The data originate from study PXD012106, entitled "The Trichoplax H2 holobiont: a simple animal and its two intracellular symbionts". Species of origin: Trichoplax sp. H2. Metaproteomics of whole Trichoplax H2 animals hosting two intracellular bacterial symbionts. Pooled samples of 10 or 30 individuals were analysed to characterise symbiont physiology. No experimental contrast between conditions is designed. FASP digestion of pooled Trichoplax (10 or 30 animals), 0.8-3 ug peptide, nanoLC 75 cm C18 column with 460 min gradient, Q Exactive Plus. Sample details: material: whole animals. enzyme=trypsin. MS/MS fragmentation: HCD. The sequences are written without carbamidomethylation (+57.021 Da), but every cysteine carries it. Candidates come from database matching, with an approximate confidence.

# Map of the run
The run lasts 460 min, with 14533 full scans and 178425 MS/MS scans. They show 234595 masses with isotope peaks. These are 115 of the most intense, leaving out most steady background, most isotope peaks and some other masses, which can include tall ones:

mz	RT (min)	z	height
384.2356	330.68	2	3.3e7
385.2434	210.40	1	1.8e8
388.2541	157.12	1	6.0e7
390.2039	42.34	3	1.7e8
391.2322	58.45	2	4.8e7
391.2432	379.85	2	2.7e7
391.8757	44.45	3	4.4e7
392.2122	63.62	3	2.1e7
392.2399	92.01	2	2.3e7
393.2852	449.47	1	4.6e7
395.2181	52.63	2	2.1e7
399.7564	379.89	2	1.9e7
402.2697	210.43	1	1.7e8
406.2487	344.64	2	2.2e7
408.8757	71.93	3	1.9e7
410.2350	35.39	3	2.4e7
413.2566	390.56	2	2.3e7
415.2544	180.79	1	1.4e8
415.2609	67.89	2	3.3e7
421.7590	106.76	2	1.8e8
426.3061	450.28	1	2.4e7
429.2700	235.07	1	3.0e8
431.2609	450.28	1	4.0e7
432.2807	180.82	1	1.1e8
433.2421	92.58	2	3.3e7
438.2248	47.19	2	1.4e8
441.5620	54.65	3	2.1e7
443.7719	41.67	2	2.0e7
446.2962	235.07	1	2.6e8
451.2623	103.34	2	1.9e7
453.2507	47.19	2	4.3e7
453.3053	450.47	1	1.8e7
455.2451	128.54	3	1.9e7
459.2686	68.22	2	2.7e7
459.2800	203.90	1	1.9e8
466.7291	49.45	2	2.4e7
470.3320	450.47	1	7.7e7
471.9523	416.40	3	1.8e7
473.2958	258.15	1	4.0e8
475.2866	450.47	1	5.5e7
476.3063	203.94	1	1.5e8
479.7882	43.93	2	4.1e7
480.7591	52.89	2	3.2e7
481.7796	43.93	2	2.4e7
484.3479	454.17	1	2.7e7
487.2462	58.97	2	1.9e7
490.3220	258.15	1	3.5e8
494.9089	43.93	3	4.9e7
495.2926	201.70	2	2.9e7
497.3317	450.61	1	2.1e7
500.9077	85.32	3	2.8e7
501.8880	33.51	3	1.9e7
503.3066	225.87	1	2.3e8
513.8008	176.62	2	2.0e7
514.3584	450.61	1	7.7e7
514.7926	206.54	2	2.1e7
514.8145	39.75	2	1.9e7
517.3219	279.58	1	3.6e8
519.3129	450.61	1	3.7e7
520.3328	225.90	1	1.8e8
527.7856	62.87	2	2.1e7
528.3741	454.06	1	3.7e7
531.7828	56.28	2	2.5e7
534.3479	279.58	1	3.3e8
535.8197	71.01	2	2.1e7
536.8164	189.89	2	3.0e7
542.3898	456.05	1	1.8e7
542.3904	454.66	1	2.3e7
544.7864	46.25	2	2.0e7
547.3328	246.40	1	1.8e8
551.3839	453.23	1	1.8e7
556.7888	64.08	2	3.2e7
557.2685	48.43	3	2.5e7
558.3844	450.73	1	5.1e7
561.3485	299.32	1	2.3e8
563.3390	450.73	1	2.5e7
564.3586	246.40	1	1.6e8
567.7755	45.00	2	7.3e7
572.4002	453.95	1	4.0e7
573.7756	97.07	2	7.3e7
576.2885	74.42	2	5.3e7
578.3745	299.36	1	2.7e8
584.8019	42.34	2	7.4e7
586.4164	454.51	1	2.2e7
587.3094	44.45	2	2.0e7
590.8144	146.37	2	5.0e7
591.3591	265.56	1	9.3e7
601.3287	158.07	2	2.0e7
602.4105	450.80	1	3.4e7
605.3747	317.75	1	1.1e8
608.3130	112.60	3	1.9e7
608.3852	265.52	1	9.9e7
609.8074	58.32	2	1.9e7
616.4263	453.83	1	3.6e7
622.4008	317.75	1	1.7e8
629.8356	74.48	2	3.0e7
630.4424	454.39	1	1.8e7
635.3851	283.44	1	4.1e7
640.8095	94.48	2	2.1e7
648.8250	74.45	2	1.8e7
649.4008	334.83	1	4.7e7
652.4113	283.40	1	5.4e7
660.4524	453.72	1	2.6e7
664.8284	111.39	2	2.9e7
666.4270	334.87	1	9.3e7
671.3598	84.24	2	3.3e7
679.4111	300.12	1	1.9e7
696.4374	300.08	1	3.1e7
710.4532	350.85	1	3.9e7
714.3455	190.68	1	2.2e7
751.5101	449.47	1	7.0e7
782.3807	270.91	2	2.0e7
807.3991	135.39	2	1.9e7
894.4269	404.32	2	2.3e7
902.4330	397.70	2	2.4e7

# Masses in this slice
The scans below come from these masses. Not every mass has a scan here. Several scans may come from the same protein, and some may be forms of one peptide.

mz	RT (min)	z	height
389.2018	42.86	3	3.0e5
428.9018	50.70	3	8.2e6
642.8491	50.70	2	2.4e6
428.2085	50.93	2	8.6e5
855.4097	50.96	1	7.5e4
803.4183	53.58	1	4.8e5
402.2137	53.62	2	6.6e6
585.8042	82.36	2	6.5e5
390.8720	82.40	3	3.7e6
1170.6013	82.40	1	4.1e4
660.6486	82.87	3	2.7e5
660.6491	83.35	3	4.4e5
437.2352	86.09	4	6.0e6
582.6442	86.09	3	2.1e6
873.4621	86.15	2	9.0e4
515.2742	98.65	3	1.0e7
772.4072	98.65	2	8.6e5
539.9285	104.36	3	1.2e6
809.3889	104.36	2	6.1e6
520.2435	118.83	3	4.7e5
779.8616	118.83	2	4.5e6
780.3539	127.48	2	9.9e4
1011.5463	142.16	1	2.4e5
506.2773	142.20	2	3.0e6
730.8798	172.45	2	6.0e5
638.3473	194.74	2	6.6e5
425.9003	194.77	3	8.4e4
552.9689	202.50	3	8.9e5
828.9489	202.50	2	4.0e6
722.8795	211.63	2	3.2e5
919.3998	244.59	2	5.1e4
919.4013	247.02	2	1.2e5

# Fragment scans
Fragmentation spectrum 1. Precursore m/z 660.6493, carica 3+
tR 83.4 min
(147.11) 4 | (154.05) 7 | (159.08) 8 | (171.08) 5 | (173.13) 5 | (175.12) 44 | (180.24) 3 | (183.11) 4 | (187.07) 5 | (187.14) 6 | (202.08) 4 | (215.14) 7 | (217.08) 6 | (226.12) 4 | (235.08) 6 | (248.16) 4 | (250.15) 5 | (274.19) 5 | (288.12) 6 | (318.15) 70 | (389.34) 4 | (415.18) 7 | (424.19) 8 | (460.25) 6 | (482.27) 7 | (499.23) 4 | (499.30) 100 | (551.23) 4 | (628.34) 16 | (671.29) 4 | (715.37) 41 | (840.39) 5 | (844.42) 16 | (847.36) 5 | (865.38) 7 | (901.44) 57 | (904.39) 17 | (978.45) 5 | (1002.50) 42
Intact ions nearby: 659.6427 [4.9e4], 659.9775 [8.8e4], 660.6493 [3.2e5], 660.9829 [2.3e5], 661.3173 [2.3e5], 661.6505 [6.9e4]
Fragment ions: {"internal-TG": 159.08, "b2-CH4SO": 171.08, "y1": 175.12, "internal-GE": 187.07, "internal-LT-CO": 187.14, "internal-NS": 202.08, "internal-LT": 215.14, "internal-ES": 217.08, "internal-PQ": 226.12, "b2": 235.08, "y4(2+)": 250.15, "y2": 274.19, "internal-TGE": 288.12, "b8-H2O(2+)": 424.19, "y4-NH3": 482.27, "y4": 499.30, "y5": 628.34, "y6": 715.37, "y7": 844.42, "b8-H2O": 847.36, "b8": 865.38, "y8": 901.44, "b9": 978.45}
Top hit: SM(ox)KVDNSSLTGESEPQVR, probability 0.99
Source protein: Sodium/potassium-transporting ATPase subunit alpha (TRIADDRAFT_63163, B3RIH3, Trichoplax adhaerens)

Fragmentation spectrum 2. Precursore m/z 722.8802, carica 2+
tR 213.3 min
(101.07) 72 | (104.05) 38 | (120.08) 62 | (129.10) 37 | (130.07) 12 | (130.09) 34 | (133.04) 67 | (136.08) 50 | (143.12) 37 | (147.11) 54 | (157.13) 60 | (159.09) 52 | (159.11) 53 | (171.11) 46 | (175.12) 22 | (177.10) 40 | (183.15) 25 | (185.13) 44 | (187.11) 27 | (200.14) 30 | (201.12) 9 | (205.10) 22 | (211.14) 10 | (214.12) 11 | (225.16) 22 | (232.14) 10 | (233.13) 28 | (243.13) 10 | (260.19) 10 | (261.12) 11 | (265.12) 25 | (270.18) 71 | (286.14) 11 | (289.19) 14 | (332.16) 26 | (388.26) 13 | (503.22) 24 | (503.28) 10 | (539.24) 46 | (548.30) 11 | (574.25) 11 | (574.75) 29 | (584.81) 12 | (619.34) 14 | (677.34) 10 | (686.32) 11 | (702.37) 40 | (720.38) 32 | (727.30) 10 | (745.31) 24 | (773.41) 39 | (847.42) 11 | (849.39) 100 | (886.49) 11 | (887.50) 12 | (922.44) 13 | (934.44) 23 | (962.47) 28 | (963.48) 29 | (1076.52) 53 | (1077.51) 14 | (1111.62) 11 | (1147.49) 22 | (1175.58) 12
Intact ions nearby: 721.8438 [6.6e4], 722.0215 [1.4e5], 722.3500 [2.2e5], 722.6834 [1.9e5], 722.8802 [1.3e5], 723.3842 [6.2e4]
Fragment ions: {"imm. M": 104.05, "a2": 143.12, "b2": 171.11, "y1": 175.12, "y2": 232.14, "b3": 270.18, "internal-IGD": 286.14, "y6": 677.34, "y8": 849.39, "y9": 962.47, "y9 M+1": 963.48, "y10": 1076.52, "y11": 1175.58}
Top hit: GIVVNIGDNTVMGR, probability 0.99
Source protein: Sodium/potassium-transporting ATPase subunit alpha (TRIADDRAFT_63163, B3RIH3, Trichoplax adhaerens)
Another precursor seems to contribute: ADRDEASPYAAMLAAQDVAAK, 3+, precursor 722.02. Ions: y1 147.11, y3 289.19, y4 388.26, y5 503.28, y7 702.37, b7 745.31, y8 773.41, y9 886.49, b11 1147.49

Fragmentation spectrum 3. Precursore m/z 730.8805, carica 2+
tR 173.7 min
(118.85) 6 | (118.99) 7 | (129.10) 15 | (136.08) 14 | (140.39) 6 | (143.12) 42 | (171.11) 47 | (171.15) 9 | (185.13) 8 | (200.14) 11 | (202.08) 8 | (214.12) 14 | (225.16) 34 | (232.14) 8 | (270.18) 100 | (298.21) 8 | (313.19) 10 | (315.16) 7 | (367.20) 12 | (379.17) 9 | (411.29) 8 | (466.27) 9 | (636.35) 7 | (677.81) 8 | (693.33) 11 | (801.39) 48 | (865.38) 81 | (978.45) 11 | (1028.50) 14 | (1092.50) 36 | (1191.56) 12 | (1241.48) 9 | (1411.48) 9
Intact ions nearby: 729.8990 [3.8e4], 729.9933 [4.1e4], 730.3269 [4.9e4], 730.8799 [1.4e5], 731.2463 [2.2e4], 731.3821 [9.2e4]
Relative to scan 2, this peptide measures about 16.00 Da heavier. Shared peaks include that scan's b2, b3 and y2. Shifted by that mass: that scan's y6 to 693.33, y8 to 865.38, y10 to 1092.50.
Fragment ions: {"a2": 143.12, "b2": 171.11, "internal-VN": 214.12, "y2": 232.14, "b3": 270.18, "internal-VVN": 313.19, "internal-NTV": 315.16, "y3": 379.17, "b5-NH3": 466.27, "y6": 693.33, "y8": 865.38, "y10-CH4SO": 1028.50, "y10": 1092.50}
Top hit: GIVVNIGDNTVM(ox)GR, probability 0.99
Source protein: Sodium/potassium-transporting ATPase subunit alpha (TRIADDRAFT_63163, B3RIH3, Trichoplax adhaerens)

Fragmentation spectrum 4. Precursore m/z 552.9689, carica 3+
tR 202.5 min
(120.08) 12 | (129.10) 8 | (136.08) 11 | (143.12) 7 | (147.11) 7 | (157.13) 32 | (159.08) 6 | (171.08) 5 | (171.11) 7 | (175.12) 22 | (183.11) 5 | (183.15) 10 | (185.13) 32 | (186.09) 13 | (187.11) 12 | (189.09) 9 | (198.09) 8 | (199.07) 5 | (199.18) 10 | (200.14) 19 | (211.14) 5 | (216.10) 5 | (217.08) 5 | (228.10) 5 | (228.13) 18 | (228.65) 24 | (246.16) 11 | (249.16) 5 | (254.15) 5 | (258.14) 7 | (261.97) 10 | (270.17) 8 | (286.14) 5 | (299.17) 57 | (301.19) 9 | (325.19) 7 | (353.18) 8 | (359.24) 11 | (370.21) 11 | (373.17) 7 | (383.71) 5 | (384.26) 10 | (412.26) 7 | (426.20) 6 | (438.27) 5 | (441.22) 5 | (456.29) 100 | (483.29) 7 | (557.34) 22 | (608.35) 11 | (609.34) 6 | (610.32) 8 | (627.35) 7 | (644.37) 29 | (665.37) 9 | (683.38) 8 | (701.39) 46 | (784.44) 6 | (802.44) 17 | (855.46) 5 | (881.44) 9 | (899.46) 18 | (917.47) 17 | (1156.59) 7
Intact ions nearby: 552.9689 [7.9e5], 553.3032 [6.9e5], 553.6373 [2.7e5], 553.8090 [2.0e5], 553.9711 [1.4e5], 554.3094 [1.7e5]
Fragment ions: {"internal-GL-CO": 143.12, "a2": 157.13, "internal-AS": 159.08, "internal-ST-H2O": 171.08, "internal-GL": 171.11, "y1": 175.12, "internal-PI-CO": 183.15, "b2": 185.13, "internal-AN": 186.09, "internal-ST": 189.09, "internal-ASG-H2O": 198.09, "internal-DT-H2O": 199.07, "internal-NL-CO": 200.14, "internal-PI": 211.14, "internal-ASG": 216.10, "internal-DT": 217.08, "internal-NL": 228.13, "y4(2+)": 228.65, "y2": 246.16, "internal-SGL": 258.14, "y5-H2O(2+)": 270.17, "internal-GLD": 286.14, "b3": 299.17, "y3": 359.24, "internal-ANLA": 370.21, "internal-SGLD": 373.17, "a4": 384.26, "b4": 412.26, "y4": 456.29, "b5": 483.29, "y5": 557.34, "b7-NH3": 610.32, "b7": 627.35, "y6": 644.37, "y7-H2O": 683.38, "y7": 701.39, "y8-H2O": 784.44, "y8": 802.44, "b9": 855.46, "y9-H2O": 899.46, "y9": 917.47, "y12-H2O": 1156.59}
Top hit: IANLASGLDTGSTPIAR, probability 0.99
Source protein: Sodium/potassium-transporting ATPase subunit alpha (TRIADDRAFT_63163, B3RIH3, Trichoplax adhaerens)

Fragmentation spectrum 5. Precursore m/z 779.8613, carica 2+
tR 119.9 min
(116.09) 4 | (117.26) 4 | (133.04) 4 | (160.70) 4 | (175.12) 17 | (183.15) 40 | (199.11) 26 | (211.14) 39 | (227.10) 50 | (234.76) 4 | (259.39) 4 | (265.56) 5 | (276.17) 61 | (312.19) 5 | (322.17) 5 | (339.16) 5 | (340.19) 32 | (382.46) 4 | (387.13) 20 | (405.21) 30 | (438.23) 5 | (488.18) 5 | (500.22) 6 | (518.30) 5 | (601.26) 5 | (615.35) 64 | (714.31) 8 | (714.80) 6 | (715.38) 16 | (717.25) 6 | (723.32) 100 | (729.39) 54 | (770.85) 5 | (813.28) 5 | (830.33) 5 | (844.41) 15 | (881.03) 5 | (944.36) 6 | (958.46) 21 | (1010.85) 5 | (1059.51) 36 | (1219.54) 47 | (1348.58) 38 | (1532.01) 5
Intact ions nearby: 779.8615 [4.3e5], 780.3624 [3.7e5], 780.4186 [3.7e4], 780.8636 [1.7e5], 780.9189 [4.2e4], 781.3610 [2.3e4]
Fragment ions: {"imm. C(cam)": 133.04, "y1": 175.12, "a2": 183.15, "internal-PE-CO": 199.11, "b2": 211.14, "internal-PE": 227.10, "y2": 276.17, "a3": 312.19, "b3-H2O": 322.17, "b3": 340.19, "internal-PEC": 387.13, "y3": 405.21, "internal-PECT": 488.18, "b4": 500.22, "y4": 518.30, "b5": 601.26, "y5": 615.35, "y12-H2O(2+)": 714.31, "y12-NH3(2+)": 714.80, "internal-PECTND": 717.25, "y12(2+)": 723.32, "y6": 729.39, "prec-H2O(2+)": 770.85, "b7": 830.33, "y7": 844.41, "b8": 944.36, "y8": 958.46, "y9": 1059.51, "y10": 1219.54, "y11": 1348.58}
Top hit: LPECTNDNPIETR, probability 0.99
Source protein: Sodium/potassium-transporting ATPase subunit alpha (TRIADDRAFT_63163, B3RIH3, Trichoplax adhaerens)

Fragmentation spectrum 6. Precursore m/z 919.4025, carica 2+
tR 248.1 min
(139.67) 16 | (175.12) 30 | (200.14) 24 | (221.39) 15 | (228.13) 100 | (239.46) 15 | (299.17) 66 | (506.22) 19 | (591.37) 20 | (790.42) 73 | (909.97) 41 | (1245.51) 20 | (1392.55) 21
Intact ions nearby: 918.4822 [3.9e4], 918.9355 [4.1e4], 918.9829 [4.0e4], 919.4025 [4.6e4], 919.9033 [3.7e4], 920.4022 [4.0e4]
Fragment ions: {"y1": 175.12, "a2": 200.14, "b2": 228.13, "b3": 299.17, "y4": 506.22, "y10": 1245.51, "y11": 1392.55}
Top hit: NLAFFSTYCVEGNCR, probability 0.90
Source protein: Sodium/potassium-transporting ATPase subunit alpha (TRIADDRAFT_63163, B3RIH3, Trichoplax adhaerens)

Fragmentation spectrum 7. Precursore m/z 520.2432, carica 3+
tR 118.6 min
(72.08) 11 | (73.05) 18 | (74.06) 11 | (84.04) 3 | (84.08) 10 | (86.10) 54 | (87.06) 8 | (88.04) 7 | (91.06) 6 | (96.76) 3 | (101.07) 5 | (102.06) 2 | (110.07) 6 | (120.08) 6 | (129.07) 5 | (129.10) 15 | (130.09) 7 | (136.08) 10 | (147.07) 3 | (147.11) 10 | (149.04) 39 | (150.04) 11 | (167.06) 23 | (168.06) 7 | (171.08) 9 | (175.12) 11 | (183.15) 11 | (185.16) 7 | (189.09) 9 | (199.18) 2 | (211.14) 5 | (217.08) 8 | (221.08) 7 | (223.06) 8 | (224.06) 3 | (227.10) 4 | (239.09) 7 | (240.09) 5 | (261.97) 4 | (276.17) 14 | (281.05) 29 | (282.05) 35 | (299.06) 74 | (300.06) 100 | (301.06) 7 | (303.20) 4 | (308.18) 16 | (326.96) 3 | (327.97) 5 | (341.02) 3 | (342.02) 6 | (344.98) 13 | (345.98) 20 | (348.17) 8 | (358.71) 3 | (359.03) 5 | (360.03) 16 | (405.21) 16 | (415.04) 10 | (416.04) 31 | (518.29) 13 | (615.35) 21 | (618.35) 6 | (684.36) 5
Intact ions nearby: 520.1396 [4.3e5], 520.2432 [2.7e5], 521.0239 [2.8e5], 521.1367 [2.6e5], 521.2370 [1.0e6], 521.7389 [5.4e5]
The same neutral mass as scan 5, in a different charge state. The peaks in common include that scan's b2, y1, y2, y3, y4 and y5.
Fragment ions: {"imm. T": 74.06, "imm. E-H2O": 84.04, "imm. L/I": 86.10, "imm. N": 87.06, "imm. D": 88.04, "imm. E": 102.06, "y1": 175.12, "a2": 183.15, "b2": 211.14, "y2": 276.17, "y5(2+)": 308.18, "y3": 405.21, "y4": 518.29, "y5": 615.35}
Top hit: LPECTNDNPIETR, probability 0.99
Source protein: Sodium/potassium-transporting ATPase subunit alpha (TRIADDRAFT_63163, B3RIH3, Trichoplax adhaerens)

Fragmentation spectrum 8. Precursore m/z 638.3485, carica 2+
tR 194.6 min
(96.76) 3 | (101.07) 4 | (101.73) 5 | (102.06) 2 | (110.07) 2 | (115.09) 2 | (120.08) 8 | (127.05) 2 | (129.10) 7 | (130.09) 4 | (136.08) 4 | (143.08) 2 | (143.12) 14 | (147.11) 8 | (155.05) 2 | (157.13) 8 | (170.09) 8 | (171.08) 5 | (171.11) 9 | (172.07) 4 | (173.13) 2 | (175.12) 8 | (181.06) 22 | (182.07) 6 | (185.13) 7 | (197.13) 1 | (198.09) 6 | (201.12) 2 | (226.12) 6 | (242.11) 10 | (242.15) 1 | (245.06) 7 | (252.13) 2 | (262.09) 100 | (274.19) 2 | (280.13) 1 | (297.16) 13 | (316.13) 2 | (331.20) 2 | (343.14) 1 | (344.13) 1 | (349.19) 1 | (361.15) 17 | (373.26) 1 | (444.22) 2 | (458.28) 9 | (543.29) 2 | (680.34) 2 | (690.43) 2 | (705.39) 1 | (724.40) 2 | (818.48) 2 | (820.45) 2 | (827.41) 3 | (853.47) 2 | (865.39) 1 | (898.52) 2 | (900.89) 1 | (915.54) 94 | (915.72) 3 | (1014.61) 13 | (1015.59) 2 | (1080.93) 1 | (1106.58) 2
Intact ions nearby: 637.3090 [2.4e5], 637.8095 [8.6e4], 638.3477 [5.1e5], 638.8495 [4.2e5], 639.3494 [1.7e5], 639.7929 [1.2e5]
Fragment ions: {"imm. Q": 101.07, "imm. F": 120.08, "internal-AV-CO": 143.12, "internal-AV": 171.11, "y1": 175.12, "internal-VP": 197.13, "b2-CH4SO": 198.09, "internal-PQ": 226.12, "b2-NH3": 245.06, "b2": 262.09, "y2": 274.19, "b3-CH4SO": 297.16, "b3-H2O": 343.14, "b3-NH3": 344.13, "b3": 361.15, "y3": 373.26, "internal-PQFA": 444.22, "y8(2+)": 458.28, "internal-PQFAV": 543.29, "y6": 690.43, "y7": 818.48, "y8-NH3": 898.52, "y8": 915.54, "y9": 1014.61}
Top hit: NM(ox)VPQFAVVVR, probability 0.99
Source protein: Sodium/potassium-transporting ATPase subunit alpha (TRIADDRAFT_63163, B3RIH3, Trichoplax adhaerens)

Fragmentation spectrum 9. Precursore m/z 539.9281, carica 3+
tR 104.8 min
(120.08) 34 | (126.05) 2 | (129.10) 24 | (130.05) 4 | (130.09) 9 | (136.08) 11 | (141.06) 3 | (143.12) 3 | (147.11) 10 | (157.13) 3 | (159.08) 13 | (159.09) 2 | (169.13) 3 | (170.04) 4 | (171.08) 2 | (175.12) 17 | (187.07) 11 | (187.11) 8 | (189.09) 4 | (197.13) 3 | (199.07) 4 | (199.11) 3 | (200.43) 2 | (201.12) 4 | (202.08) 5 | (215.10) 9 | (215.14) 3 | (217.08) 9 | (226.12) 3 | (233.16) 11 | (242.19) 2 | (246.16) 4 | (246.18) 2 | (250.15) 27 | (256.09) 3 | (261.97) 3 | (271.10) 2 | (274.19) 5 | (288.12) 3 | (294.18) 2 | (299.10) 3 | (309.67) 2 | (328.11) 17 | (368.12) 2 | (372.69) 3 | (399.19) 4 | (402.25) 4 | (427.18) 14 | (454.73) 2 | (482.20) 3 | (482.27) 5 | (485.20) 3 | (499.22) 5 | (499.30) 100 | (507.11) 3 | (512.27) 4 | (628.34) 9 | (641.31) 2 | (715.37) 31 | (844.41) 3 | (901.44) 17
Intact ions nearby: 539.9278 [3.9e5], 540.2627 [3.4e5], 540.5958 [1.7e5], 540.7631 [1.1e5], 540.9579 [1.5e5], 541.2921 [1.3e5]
Compared with scan 1, this peptide measures about 362.16 Da lighter. The peaks in common include scan 1's y1, y2, y4, y4(2+), y5, y6 and y8.
Fragment ions: {"internal-TG-H2O": 141.06, "internal-TG": 159.08, "y1": 175.12, "internal-GE": 187.07, "a2": 187.11, "internal-ES-CO": 189.09, "internal-LT-H2O": 197.13, "internal-ES-H2O": 199.07, "internal-SL": 201.12, "internal-NS": 202.08, "b2": 215.10, "internal-LT": 215.14, "internal-ES": 217.08, "internal-PQ": 226.12, "y4(2+)": 250.15, "y2": 274.19, "internal-TGE": 288.12, "y3": 402.25, "y4-NH3": 482.27, "b5-H2O": 485.20, "y4": 499.30, "y5": 628.34, "y6": 715.37, "y8": 901.44}
Top hit: VDNSSLTGESEPQVR, probability 0.99
Source protein: Sodium/potassium-transporting ATPase subunit alpha (TRIADDRAFT_63163, B3RIH3, Trichoplax adhaerens)

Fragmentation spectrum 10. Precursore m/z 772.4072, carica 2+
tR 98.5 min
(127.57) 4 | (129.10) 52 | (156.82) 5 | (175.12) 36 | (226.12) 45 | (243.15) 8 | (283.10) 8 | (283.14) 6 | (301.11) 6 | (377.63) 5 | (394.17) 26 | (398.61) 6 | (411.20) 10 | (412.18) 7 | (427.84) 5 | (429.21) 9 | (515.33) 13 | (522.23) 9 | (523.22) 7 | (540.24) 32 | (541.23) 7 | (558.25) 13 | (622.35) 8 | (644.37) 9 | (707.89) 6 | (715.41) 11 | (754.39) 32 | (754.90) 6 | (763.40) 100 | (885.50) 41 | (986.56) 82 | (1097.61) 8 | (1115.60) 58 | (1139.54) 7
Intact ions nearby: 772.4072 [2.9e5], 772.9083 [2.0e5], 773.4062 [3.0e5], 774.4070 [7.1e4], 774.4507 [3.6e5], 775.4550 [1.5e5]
Fragment ions: {"y1": 175.12, "internal-NK": 243.15, "b3-H2O": 283.10, "b3": 301.11, "b4-H2O": 411.20, "b4-NH3": 412.18, "b4": 429.21, "y4": 515.33, "b5-H2O": 540.24, "b5-NH3": 541.23, "b5": 558.25, "y11(2+)": 622.35, "y5": 644.37, "y13(2+)": 707.89, "y6": 715.41, "b7-H2O": 754.39, "prec-H2O(2+)": 763.40, "y8": 885.50, "y9": 986.56, "y10-H2O": 1097.61, "y10": 1115.60, "b11-H2O": 1139.54}
Top hit: EGNKETIGAEQLVR, probability 0.99
Source protein: Sodium/potassium-transporting ATPase subunit alpha (TRIADDRAFT_63163, B3RIH3, Trichoplax adhaerens)

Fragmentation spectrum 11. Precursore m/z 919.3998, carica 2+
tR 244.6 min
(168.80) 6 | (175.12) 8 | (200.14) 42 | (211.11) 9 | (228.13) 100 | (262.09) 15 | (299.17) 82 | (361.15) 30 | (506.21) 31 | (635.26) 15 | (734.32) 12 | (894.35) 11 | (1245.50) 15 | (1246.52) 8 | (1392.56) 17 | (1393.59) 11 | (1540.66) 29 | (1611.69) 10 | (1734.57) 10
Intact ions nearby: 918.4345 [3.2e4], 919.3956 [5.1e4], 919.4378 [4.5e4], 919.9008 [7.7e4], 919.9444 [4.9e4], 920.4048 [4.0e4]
Same precursor as scan 6, but 4 min earlier. Recurring here: that scan's b2, b3, y1, y4, y10 and y11.
Fragment ions: {"y1": 175.12, "a2": 200.14, "b2-NH3": 211.11, "b2": 228.13, "b3": 299.17, "y4": 506.21, "y5": 635.26, "y6": 734.32, "y7": 894.35, "y10": 1245.50, "y11": 1392.56}
Top hit: NLAFFSTYCVEGNCR, probability 0.99
Source protein: Sodium/potassium-transporting ATPase subunit alpha (TRIADDRAFT_63163, B3RIH3, Trichoplax adhaerens)

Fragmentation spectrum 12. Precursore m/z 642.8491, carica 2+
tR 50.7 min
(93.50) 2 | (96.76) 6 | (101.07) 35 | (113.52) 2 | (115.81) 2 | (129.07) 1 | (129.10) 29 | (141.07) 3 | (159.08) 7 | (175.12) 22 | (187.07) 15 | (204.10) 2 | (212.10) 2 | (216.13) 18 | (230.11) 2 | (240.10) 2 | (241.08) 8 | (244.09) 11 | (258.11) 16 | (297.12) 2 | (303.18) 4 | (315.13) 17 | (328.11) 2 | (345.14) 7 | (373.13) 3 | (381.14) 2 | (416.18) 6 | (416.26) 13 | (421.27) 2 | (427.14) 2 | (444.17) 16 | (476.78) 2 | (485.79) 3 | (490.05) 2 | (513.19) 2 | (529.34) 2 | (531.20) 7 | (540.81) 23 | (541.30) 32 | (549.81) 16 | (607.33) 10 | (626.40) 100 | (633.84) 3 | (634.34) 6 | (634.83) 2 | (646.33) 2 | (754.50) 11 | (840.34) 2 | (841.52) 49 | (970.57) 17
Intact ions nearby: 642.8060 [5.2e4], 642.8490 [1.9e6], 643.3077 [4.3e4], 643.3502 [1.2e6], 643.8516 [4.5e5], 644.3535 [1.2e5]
Fragment ions: {"imm. Q": 101.07, "a2": 159.08, "y1": 175.12, "b2": 187.07, "internal-SK": 216.13, "internal-QE-CO": 230.11, "internal-QE-H2O": 240.10, "internal-DQ": 244.09, "internal-QE": 258.11, "b3-H2O": 297.12, "y2": 303.18, "b3": 315.13, "internal-QES": 345.14, "internal-DQE": 373.13, "a4": 416.18, "y3": 416.26, "y7(2+)": 421.27, "b4-NH3": 427.14, "b4": 444.17, "y8-H2O(2+)": 476.78, "y8(2+)": 485.79, "b5-H2O": 513.19, "y4": 529.34, "b5": 531.20, "y9-H2O(2+)": 540.81, "y9-NH3(2+)": 541.30, "y9(2+)": 549.81, "y10(2+)": 607.33, "y5": 626.40, "prec-H2O(2+)": 633.84, "prec-NH3(2+)": 634.34, "y6": 754.50, "y7": 841.52, "y8": 970.57}
Top hit: ADQESKPILQR, probability 0.99
Source protein: Sodium/potassium-transporting ATPase subunit alpha (TRIADDRAFT_63163, B3RIH3, Trichoplax adhaerens)

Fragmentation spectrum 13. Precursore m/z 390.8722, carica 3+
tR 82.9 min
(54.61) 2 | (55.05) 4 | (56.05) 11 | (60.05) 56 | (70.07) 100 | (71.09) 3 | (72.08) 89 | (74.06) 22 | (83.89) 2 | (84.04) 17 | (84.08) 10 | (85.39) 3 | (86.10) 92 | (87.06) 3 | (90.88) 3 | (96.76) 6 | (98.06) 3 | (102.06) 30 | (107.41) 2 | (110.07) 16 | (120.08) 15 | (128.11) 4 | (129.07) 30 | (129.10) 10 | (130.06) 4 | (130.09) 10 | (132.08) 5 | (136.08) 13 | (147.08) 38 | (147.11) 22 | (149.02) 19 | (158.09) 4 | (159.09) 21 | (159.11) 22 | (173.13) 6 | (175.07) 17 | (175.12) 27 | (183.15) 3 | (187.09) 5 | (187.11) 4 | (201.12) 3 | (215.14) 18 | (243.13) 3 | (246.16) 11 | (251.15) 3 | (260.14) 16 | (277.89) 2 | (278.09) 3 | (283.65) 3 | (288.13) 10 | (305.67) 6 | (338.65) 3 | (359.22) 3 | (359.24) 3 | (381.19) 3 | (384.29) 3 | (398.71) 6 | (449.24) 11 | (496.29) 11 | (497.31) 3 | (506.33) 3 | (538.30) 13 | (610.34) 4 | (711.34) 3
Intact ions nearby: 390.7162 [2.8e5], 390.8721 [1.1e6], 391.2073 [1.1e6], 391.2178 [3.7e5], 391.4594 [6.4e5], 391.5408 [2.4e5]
Fragment ions: {"a1": 60.05, "imm. V": 72.08, "imm. T": 74.06, "imm. L/I": 86.10, "imm. N": 87.06, "imm. H": 110.07, "a2": 147.08, "y1-NH3": 158.09, "imm. W": 159.09, "internal-SV-CO": 159.11, "internal-VT-CO": 173.13, "b2": 175.07, "y1": 175.12, "internal-SV": 187.11, "internal-VT": 201.12, "y2": 246.16, "internal-HL": 251.15, "internal-TW-CO": 260.14, "internal-TW": 288.13, "y5(2+)": 305.67, "y3": 359.24, "y6(2+)": 398.71, "y7(2+)": 449.24, "y4": 496.29, "y5": 610.34}
Top hit: SSVTWNHLAR, probability 0.99
Source protein: Sodium/potassium-transporting ATPase subunit alpha (TRIADDRAFT_63163, B3RIH3, Trichoplax adhaerens)

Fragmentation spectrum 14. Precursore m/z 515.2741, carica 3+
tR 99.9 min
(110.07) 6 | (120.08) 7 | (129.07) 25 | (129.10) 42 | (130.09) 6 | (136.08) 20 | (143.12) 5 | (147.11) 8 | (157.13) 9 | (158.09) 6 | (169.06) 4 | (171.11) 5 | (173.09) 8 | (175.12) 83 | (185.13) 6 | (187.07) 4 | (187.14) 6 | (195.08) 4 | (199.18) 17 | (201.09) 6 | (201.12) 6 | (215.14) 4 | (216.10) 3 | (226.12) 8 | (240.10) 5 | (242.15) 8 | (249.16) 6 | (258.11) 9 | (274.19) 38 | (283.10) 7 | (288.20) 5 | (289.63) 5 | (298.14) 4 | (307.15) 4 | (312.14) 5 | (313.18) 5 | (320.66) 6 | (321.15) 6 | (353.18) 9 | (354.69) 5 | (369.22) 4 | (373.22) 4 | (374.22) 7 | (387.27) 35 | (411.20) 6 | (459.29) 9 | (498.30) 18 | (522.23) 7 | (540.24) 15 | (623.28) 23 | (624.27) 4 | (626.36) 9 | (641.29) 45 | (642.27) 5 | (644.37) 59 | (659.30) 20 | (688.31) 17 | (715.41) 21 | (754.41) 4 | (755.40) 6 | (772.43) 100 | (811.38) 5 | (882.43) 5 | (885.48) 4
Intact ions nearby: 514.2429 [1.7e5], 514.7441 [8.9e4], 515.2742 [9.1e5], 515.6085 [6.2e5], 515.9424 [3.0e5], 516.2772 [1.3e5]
The same neutral mass as scan 10, in a different charge state. Shared peaks include that scan's y1, y5 and y6.
Fragment ions: {"internal-GA": 129.07, "internal-IG-CO": 143.12, "y1-NH3": 158.09, "b2-H2O": 169.06, "internal-IG": 171.11, "internal-AE-CO": 173.09, "y1": 175.12, "b2": 187.07, "internal-TI-CO": 187.14, "internal-AE": 201.09, "internal-TI": 215.14, "internal-EQ-H2O": 240.10, "internal-QL": 242.15, "internal-EQ": 258.11, "y2": 274.19, "b3-H2O": 283.10, "b6-H2O(2+)": 321.15, "y3": 387.27, "b4-H2O": 411.20, "y4-NH3": 498.30, "b5-H2O": 540.24, "y5-H2O": 626.36, "b6-H2O": 641.29, "b6-NH3": 642.27, "y5": 644.37, "b6": 659.30, "y6": 715.41, "y7-NH3": 755.40, "y7": 772.43, "b9-H2O": 882.43}
Top hit: EGNKETIGAEQLVR, probability 0.99
Source protein: Sodium/potassium-transporting ATPase subunit alpha (TRIADDRAFT_63163, B3RIH3, Trichoplax adhaerens)

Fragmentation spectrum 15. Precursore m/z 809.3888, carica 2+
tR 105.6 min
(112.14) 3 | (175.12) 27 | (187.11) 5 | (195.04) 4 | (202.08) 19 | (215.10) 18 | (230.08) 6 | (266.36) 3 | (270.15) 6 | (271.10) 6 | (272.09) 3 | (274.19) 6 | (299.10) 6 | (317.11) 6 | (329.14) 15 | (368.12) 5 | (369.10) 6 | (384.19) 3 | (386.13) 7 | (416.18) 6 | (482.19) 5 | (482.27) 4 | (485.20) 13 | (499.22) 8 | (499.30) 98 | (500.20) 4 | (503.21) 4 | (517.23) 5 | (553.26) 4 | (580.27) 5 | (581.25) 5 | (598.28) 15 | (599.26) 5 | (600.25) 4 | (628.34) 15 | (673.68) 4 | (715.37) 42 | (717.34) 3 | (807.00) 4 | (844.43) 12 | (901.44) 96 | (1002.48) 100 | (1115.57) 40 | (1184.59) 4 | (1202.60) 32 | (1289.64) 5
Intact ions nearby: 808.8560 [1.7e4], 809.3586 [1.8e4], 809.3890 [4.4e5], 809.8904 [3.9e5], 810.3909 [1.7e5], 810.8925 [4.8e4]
The same neutral mass as scan 9, at another charge. Shared peaks include scan 9's b2, y1, y2, y4, y5, y6 and y8.
Fragment ions: {"y1": 175.12, "a2": 187.11, "internal-NS": 202.08, "b2": 215.10, "internal-DN": 230.08, "y2": 274.19, "internal-DNS-H2O": 299.10, "internal-DNS": 317.11, "b3": 329.14, "b4": 416.18, "y4-NH3": 482.27, "b5-H2O": 485.20, "y4": 499.30, "b5": 503.21, "b6-H2O": 598.28, "b6-NH3": 599.26, "y5": 628.34, "y6": 715.37, "b7": 717.34, "y7": 844.43, "y8": 901.44, "y9": 1002.48, "y10": 1115.57, "y11-H2O": 1184.59, "y11": 1202.60, "y12": 1289.64}
Top hit: VDNSSLTGESEPQVR, probability 0.99
Source protein: Sodium/potassium-transporting ATPase subunit alpha (TRIADDRAFT_63163, B3RIH3, Trichoplax adhaerens)

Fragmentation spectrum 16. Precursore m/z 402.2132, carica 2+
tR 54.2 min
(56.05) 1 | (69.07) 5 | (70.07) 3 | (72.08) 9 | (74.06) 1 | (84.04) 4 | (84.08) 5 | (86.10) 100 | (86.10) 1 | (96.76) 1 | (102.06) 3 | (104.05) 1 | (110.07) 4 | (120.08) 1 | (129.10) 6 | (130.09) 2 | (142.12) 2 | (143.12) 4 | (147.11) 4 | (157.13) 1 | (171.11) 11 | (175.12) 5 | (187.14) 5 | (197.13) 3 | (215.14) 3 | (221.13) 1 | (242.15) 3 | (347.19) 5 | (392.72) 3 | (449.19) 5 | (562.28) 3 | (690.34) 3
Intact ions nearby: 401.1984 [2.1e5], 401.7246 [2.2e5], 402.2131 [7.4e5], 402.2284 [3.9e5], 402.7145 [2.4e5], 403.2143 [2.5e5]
Fragment ions: {"imm. L/I": 86.10, "a2": 143.12, "b2": 171.11, "y1": 175.12, "b3": 242.15, "y3": 449.19, "y4": 562.28, "y6": 690.34}
Top hit: IGALCNR, probability 0.95
Source protein: Sodium/potassium-transporting ATPase subunit alpha (TRIADDRAFT_63163, B3RIH3, Trichoplax adhaerens)

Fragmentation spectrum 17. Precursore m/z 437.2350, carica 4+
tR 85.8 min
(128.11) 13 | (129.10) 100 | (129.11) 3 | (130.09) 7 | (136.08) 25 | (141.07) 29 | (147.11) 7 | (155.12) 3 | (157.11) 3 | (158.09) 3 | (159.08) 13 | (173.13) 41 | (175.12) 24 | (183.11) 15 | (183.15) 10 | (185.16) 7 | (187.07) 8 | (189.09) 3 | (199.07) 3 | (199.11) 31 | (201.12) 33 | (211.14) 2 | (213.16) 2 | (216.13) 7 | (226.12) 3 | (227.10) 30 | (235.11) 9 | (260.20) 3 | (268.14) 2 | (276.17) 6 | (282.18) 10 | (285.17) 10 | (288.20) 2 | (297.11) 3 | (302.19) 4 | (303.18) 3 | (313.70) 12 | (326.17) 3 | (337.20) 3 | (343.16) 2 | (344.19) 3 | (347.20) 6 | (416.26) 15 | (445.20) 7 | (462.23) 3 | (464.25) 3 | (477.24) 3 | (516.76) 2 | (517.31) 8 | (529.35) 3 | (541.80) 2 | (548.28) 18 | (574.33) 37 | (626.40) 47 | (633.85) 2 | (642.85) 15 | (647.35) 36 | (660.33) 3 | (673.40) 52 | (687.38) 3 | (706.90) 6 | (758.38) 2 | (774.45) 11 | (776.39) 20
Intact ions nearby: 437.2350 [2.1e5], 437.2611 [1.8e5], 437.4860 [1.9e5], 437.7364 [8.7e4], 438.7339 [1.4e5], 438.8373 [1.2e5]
Against scan 12, this peptide measures about 461.23 Da heavier. Recurring here: scan 12's b2, y1, y2, y3, y4 and y5.
Fragment ions: {"imm. R": 129.11, "y1-H2O": 157.11, "y1-NH3": 158.09, "a2": 159.08, "y1": 175.12, "b2": 187.07, "y2-H2O": 285.17, "y2": 303.18, "y5(2+)": 313.70, "y3": 416.26, "b4": 462.23, "y4": 529.35, "y5": 626.40, "y11-H2O(2+)": 633.85, "y11(2+)": 642.85, "y12(2+)": 706.90}
Top hit: ADFKADQESKPILQR, probability 0.99
Source protein: Sodium/potassium-transporting ATPase subunit alpha (TRIADDRAFT_63163, B3RIH3, Trichoplax adhaerens)

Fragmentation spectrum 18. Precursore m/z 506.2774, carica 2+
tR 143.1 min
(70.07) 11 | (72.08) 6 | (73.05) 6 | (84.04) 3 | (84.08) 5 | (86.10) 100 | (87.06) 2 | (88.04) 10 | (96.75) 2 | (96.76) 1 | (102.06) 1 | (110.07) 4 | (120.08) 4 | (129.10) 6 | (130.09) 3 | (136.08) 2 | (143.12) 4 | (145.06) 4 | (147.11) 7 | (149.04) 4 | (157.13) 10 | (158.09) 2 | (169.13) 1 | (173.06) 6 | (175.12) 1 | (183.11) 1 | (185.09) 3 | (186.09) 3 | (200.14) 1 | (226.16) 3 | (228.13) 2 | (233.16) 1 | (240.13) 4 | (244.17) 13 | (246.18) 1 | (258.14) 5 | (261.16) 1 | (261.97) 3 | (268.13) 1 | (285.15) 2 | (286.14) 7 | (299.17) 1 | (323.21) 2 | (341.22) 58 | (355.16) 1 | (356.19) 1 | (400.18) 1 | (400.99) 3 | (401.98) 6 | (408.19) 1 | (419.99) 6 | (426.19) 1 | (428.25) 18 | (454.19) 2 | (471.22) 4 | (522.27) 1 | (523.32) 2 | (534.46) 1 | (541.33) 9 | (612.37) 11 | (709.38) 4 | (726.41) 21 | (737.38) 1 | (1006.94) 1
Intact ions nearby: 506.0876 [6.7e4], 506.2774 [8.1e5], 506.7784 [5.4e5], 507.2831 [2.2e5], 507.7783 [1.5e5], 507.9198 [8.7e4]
Fragment ions: {"imm. P": 70.07, "imm. K-NH3": 84.08, "imm. L/I": 86.10, "imm. N": 87.06, "a1": 88.04, "y1-H2O": 129.10, "y1-NH3": 130.09, "a2": 145.06, "y1": 147.11, "internal-NA-CO": 158.09, "b2": 173.06, "internal-SP": 185.09, "internal-NA": 186.09, "internal-LN-CO": 200.14, "y2-H2O": 226.16, "internal-LN": 228.13, "y2": 244.17, "a3": 258.14, "b3-H2O": 268.13, "internal-GLN": 285.15, "b3": 286.14, "internal-LNA": 299.17, "y3-H2O": 323.21, "y3": 341.22, "internal-GLNA": 356.19, "b4": 400.18, "y4": 428.25, "b5-NH3": 454.19, "b5": 471.22, "y5-H2O": 523.32, "y5": 541.33, "y6": 612.37, "y7-NH3": 709.38, "y7": 726.41}
Top hit: DGLNALSPPK, probability 0.99
Source protein: Sodium/potassium-transporting ATPase subunit alpha (TRIADDRAFT_63163, B3RIH3, Trichoplax adhaerens)

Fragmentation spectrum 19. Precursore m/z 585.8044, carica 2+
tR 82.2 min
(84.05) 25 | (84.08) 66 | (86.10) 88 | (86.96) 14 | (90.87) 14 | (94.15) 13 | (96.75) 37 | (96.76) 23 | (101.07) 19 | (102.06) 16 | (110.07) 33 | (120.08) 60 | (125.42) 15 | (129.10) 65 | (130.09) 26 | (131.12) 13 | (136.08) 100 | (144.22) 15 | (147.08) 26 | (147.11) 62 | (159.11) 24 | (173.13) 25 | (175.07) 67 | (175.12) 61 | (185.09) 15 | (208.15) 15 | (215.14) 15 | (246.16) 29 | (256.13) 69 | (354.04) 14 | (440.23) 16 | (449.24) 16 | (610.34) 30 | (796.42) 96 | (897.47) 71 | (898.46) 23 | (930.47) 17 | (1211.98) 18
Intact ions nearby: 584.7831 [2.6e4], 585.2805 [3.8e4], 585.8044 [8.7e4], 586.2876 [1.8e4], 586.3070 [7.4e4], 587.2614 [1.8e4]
The same neutral mass as scan 13, in a different charge state. The peaks in common include that scan's b2, y1, y2, y5 and y7(2+).
Fragment ions: {"imm. L/I": 86.10, "imm. H": 110.07, "a2": 147.08, "b2": 175.07, "y1": 175.12, "y2": 246.16, "b3-H2O": 256.13, "y7-H2O(2+)": 440.23, "y7(2+)": 449.24, "y5": 610.34, "y6": 796.42, "y7": 897.47}
Top hit: SSVTWNHLAR, probability 0.99
Source protein: Sodium/potassium-transporting ATPase subunit alpha (TRIADDRAFT_63163, B3RIH3, Trichoplax adhaerens)

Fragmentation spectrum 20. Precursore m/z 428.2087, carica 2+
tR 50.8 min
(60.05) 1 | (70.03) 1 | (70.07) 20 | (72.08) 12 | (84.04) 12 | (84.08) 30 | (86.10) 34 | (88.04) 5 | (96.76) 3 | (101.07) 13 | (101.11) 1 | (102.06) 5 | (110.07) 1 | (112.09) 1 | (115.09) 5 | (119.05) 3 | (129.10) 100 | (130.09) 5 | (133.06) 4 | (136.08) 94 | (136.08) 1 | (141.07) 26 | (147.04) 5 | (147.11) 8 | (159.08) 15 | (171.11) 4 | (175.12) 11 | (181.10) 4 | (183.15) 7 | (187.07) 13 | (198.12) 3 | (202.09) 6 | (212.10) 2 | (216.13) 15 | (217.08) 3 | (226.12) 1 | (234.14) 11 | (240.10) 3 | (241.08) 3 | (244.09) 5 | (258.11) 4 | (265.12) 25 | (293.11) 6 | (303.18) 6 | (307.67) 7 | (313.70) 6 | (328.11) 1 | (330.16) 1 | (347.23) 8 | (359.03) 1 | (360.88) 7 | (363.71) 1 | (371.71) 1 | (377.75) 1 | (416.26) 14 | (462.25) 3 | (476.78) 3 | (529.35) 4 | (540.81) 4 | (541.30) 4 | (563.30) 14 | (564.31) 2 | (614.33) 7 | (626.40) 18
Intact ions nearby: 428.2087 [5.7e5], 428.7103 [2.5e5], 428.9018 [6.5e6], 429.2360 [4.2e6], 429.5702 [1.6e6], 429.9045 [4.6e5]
Fragment ions: {"imm. S": 60.05, "imm. E-H2O": 84.04, "imm. K-NH3": 84.08, "imm. L/I": 86.10, "imm. D": 88.04, "imm. K": 101.11, "imm. E": 102.06, "y1-H2O": 129.10, "y1-NH3": 130.09, "imm. Y": 136.08, "y1": 147.11, "y2-H2O": 216.13, "y2": 234.14, "a2": 265.12, "b2": 293.11, "internal-TDL": 330.16, "y3": 347.23, "y4": 462.25, "y5": 563.30}
Top hit: YETDLSK, probability 0.98
Source protein: Sodium/potassium-transporting ATPase subunit alpha (TRIADDRAFT_63163, B3RIH3, Trichoplax adhaerens)

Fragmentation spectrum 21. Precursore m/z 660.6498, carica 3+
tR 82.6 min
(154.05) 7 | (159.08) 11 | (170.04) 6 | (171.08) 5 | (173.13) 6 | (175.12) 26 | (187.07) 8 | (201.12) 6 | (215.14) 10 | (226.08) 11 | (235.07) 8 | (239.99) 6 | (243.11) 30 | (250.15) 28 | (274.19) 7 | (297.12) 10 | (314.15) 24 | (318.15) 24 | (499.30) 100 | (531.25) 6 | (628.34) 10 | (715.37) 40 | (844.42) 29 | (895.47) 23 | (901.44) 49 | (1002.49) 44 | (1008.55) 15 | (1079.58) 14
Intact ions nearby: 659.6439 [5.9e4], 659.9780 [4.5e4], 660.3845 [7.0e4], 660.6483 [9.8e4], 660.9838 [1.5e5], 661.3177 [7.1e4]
Same precursor as scan 1. Recurring here: scan 1's y1, y2, y4, y4(2+), y5, y6, y7 and y8.
Fragment ions: {"internal-TG": 159.08, "b2-CH4SO": 171.08, "internal-SL-CO": 173.13, "y1": 175.12, "internal-GE": 187.07, "internal-SL": 201.12, "internal-LT": 215.14, "b2": 235.07, "y4(2+)": 250.15, "y2": 274.19, "y4": 499.30, "b10-H2O(2+)": 531.25, "y5": 628.34, "y6": 715.37, "y7": 844.42, "y8": 901.44, "y9": 1002.49}
Top hit: SM(ox)KVDNSSLTGESEPQVR, probability 0.99
Source protein: Sodium/potassium-transporting ATPase subunit alpha (TRIADDRAFT_63163, B3RIH3, Trichoplax adhaerens)

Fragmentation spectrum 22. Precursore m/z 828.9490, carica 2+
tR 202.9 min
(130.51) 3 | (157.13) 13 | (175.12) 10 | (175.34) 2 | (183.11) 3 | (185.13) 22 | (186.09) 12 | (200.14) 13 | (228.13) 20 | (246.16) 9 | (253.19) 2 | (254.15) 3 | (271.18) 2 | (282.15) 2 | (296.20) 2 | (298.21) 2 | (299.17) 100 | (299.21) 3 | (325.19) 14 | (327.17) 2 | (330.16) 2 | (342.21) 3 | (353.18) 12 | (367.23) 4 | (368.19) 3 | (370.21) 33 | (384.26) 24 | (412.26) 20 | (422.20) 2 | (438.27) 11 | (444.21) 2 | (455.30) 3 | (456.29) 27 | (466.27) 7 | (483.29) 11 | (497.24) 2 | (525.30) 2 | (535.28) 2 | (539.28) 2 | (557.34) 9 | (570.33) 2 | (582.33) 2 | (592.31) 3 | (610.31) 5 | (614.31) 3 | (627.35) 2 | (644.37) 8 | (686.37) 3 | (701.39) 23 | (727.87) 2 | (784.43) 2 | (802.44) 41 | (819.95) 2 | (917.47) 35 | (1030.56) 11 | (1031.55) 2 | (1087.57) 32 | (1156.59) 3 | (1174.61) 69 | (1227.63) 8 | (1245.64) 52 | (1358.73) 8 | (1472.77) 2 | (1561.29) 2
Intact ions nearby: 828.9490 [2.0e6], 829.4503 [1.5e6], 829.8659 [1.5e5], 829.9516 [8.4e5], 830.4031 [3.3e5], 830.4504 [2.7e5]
The same neutral mass as scan 4, at another charge and at about the same time. Recurring here: that scan's y1, y2, y4, y5, y6, y7, y8 and y9.
Fragment ions: {"a2": 157.13, "y1": 175.12, "b2": 185.13, "internal-AN": 186.09, "internal-NL-CO": 200.14, "internal-NL": 228.13, "y2": 246.16, "a3": 271.18, "b3-NH3": 282.15, "b3": 299.17, "y3-NH3": 342.21, "internal-ANLA": 370.21, "a4": 384.26, "b4": 412.26, "a5": 455.30, "y4": 456.29, "b5-NH3": 466.27, "b5": 483.29, "y11-H2O(2+)": 535.28, "y5": 557.34, "b6": 570.33, "b7-NH3": 610.31, "y13-H2O(2+)": 614.31, "b7": 627.35, "y6": 644.37, "y7": 701.39, "y15-H2O(2+)": 727.87, "y8-H2O": 784.43, "y8": 802.44, "prec-H2O(2+)": 819.95, "y9": 917.47, "y10": 1030.56, "y11": 1087.57, "y12-H2O": 1156.59, "y12": 1174.61, "y13-H2O": 1227.63, "y13": 1245.64, "y14": 1358.73, "y15": 1472.77}
Top hit: IANLASGLDTGSTPIAR, probability 0.99
Source protein: Sodium/potassium-transporting ATPase subunit alpha (TRIADDRAFT_63163, B3RIH3, Trichoplax adhaerens)

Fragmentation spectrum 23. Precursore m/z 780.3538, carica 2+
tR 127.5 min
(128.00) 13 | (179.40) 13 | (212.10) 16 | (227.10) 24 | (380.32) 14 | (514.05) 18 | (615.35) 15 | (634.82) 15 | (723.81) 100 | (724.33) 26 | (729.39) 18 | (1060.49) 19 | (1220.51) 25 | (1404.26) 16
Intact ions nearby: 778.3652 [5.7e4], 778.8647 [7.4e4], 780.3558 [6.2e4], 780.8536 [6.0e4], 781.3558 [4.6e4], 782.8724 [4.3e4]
Relative to scan 5, the neutral mass is about 0.98 Da heavier. The peaks in common include scan 5's y5 and y6. Moved by the same mass, divided by the ion's charge: that scan's y9 to 1060.49, y10 to 1220.51, y12(2+) to 723.81.
Fragment ions: {"internal-NP": 212.10, "internal-PE": 227.10, "y5": 615.35, "y12(2+)": 723.81, "y6": 729.39, "y9": 1060.49, "y10": 1220.51}
Top hit: LPECTN(deam)DNPIETR, probability 0.80 / other, probability 0.20
Source protein: Sodium/potassium-transporting ATPase subunit alpha (TRIADDRAFT_63163, B3RIH3, Trichoplax adhaerens), if the peptide is right

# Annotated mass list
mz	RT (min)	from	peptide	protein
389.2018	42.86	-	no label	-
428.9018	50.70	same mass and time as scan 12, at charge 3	ADQESKPILQR	Sodium/potassium-transporting ATPase subunit alpha (B3RIH3)
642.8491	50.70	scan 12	ADQESKPILQR	Sodium/potassium-transporting ATPase subunit alpha (B3RIH3)
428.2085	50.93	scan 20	YETDLSK	Sodium/potassium-transporting ATPase subunit alpha (B3RIH3)
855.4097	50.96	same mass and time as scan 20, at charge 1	YETDLSK	Sodium/potassium-transporting ATPase subunit alpha (B3RIH3)
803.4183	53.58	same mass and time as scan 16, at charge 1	IGALCNR	Sodium/potassium-transporting ATPase subunit alpha (B3RIH3)
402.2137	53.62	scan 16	IGALCNR	Sodium/potassium-transporting ATPase subunit alpha (B3RIH3)
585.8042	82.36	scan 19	SSVTWNHLAR	Sodium/potassium-transporting ATPase subunit alpha (B3RIH3)
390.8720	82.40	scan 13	SSVTWNHLAR	Sodium/potassium-transporting ATPase subunit alpha (B3RIH3)
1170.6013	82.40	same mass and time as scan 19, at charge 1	SSVTWNHLAR	Sodium/potassium-transporting ATPase subunit alpha (B3RIH3)
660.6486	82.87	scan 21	SM(ox)KVDNSSLTGESEPQVR	Sodium/potassium-transporting ATPase subunit alpha (B3RIH3)
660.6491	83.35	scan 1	SM(ox)KVDNSSLTGESEPQVR	Sodium/potassium-transporting ATPase subunit alpha (B3RIH3)
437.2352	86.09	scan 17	ADFKADQESKPILQR	Sodium/potassium-transporting ATPase subunit alpha (B3RIH3)
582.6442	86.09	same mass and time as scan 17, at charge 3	ADFKADQESKPILQR	Sodium/potassium-transporting ATPase subunit alpha (B3RIH3)
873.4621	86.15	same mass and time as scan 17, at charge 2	ADFKADQESKPILQR	Sodium/potassium-transporting ATPase subunit alpha (B3RIH3)
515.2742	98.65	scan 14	EGNKETIGAEQLVR	Sodium/potassium-transporting ATPase subunit alpha (B3RIH3)
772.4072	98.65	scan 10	EGNKETIGAEQLVR	Sodium/potassium-transporting ATPase subunit alpha (B3RIH3)
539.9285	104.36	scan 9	VDNSSLTGESEPQVR	Sodium/potassium-transporting ATPase subunit alpha (B3RIH3)
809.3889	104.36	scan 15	VDNSSLTGESEPQVR	Sodium/potassium-transporting ATPase subunit alpha (B3RIH3)
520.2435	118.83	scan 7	LPECTNDNPIETR	Sodium/potassium-transporting ATPase subunit alpha (B3RIH3)
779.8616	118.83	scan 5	LPECTNDNPIETR	Sodium/potassium-transporting ATPase subunit alpha (B3RIH3)
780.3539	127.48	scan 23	LPECTN(deam)DNPIETR (uncertain)	Sodium/potassium-transporting ATPase subunit alpha (B3RIH3), if the peptide is right
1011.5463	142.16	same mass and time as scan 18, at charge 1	DGLNALSPPK	Sodium/potassium-transporting ATPase subunit alpha (B3RIH3)
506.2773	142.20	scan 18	DGLNALSPPK	Sodium/potassium-transporting ATPase subunit alpha (B3RIH3)
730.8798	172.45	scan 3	GIVVNIGDNTVM(ox)GR	Sodium/potassium-transporting ATPase subunit alpha (B3RIH3)
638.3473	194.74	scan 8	NM(ox)VPQFAVVVR	Sodium/potassium-transporting ATPase subunit alpha (B3RIH3)
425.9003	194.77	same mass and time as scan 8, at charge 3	NM(ox)VPQFAVVVR	Sodium/potassium-transporting ATPase subunit alpha (B3RIH3)
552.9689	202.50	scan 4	IANLASGLDTGSTPIAR	Sodium/potassium-transporting ATPase subunit alpha (B3RIH3)
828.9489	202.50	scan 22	IANLASGLDTGSTPIAR	Sodium/potassium-transporting ATPase subunit alpha (B3RIH3)
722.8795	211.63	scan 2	GIVVNIGDNTVMGR	Sodium/potassium-transporting ATPase subunit alpha (B3RIH3)
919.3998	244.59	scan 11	NLAFFSTYCVEGNCR	Sodium/potassium-transporting ATPase subunit alpha (B3RIH3)
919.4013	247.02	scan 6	NLAFFSTYCVEGNCR	Sodium/potassium-transporting ATPase subunit alpha (B3RIH3)

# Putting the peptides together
- Scans 1, 2, 3, 4, 5, 6, 7, 8, 9, 10, 11, 12, 13, 14, 15, 16, 17, 18, 19, 20, 21 and 22: 14 peptides of Sodium/potassium-transporting ATPase subunit alpha (TRIADDRAFT_63163, B3RIH3, Trichoplax adhaerens). These scans cover residues 24-30, 44-53, 132-156, 179-255 and 382-413 of its 991 residues. Scan 23 may belong here too.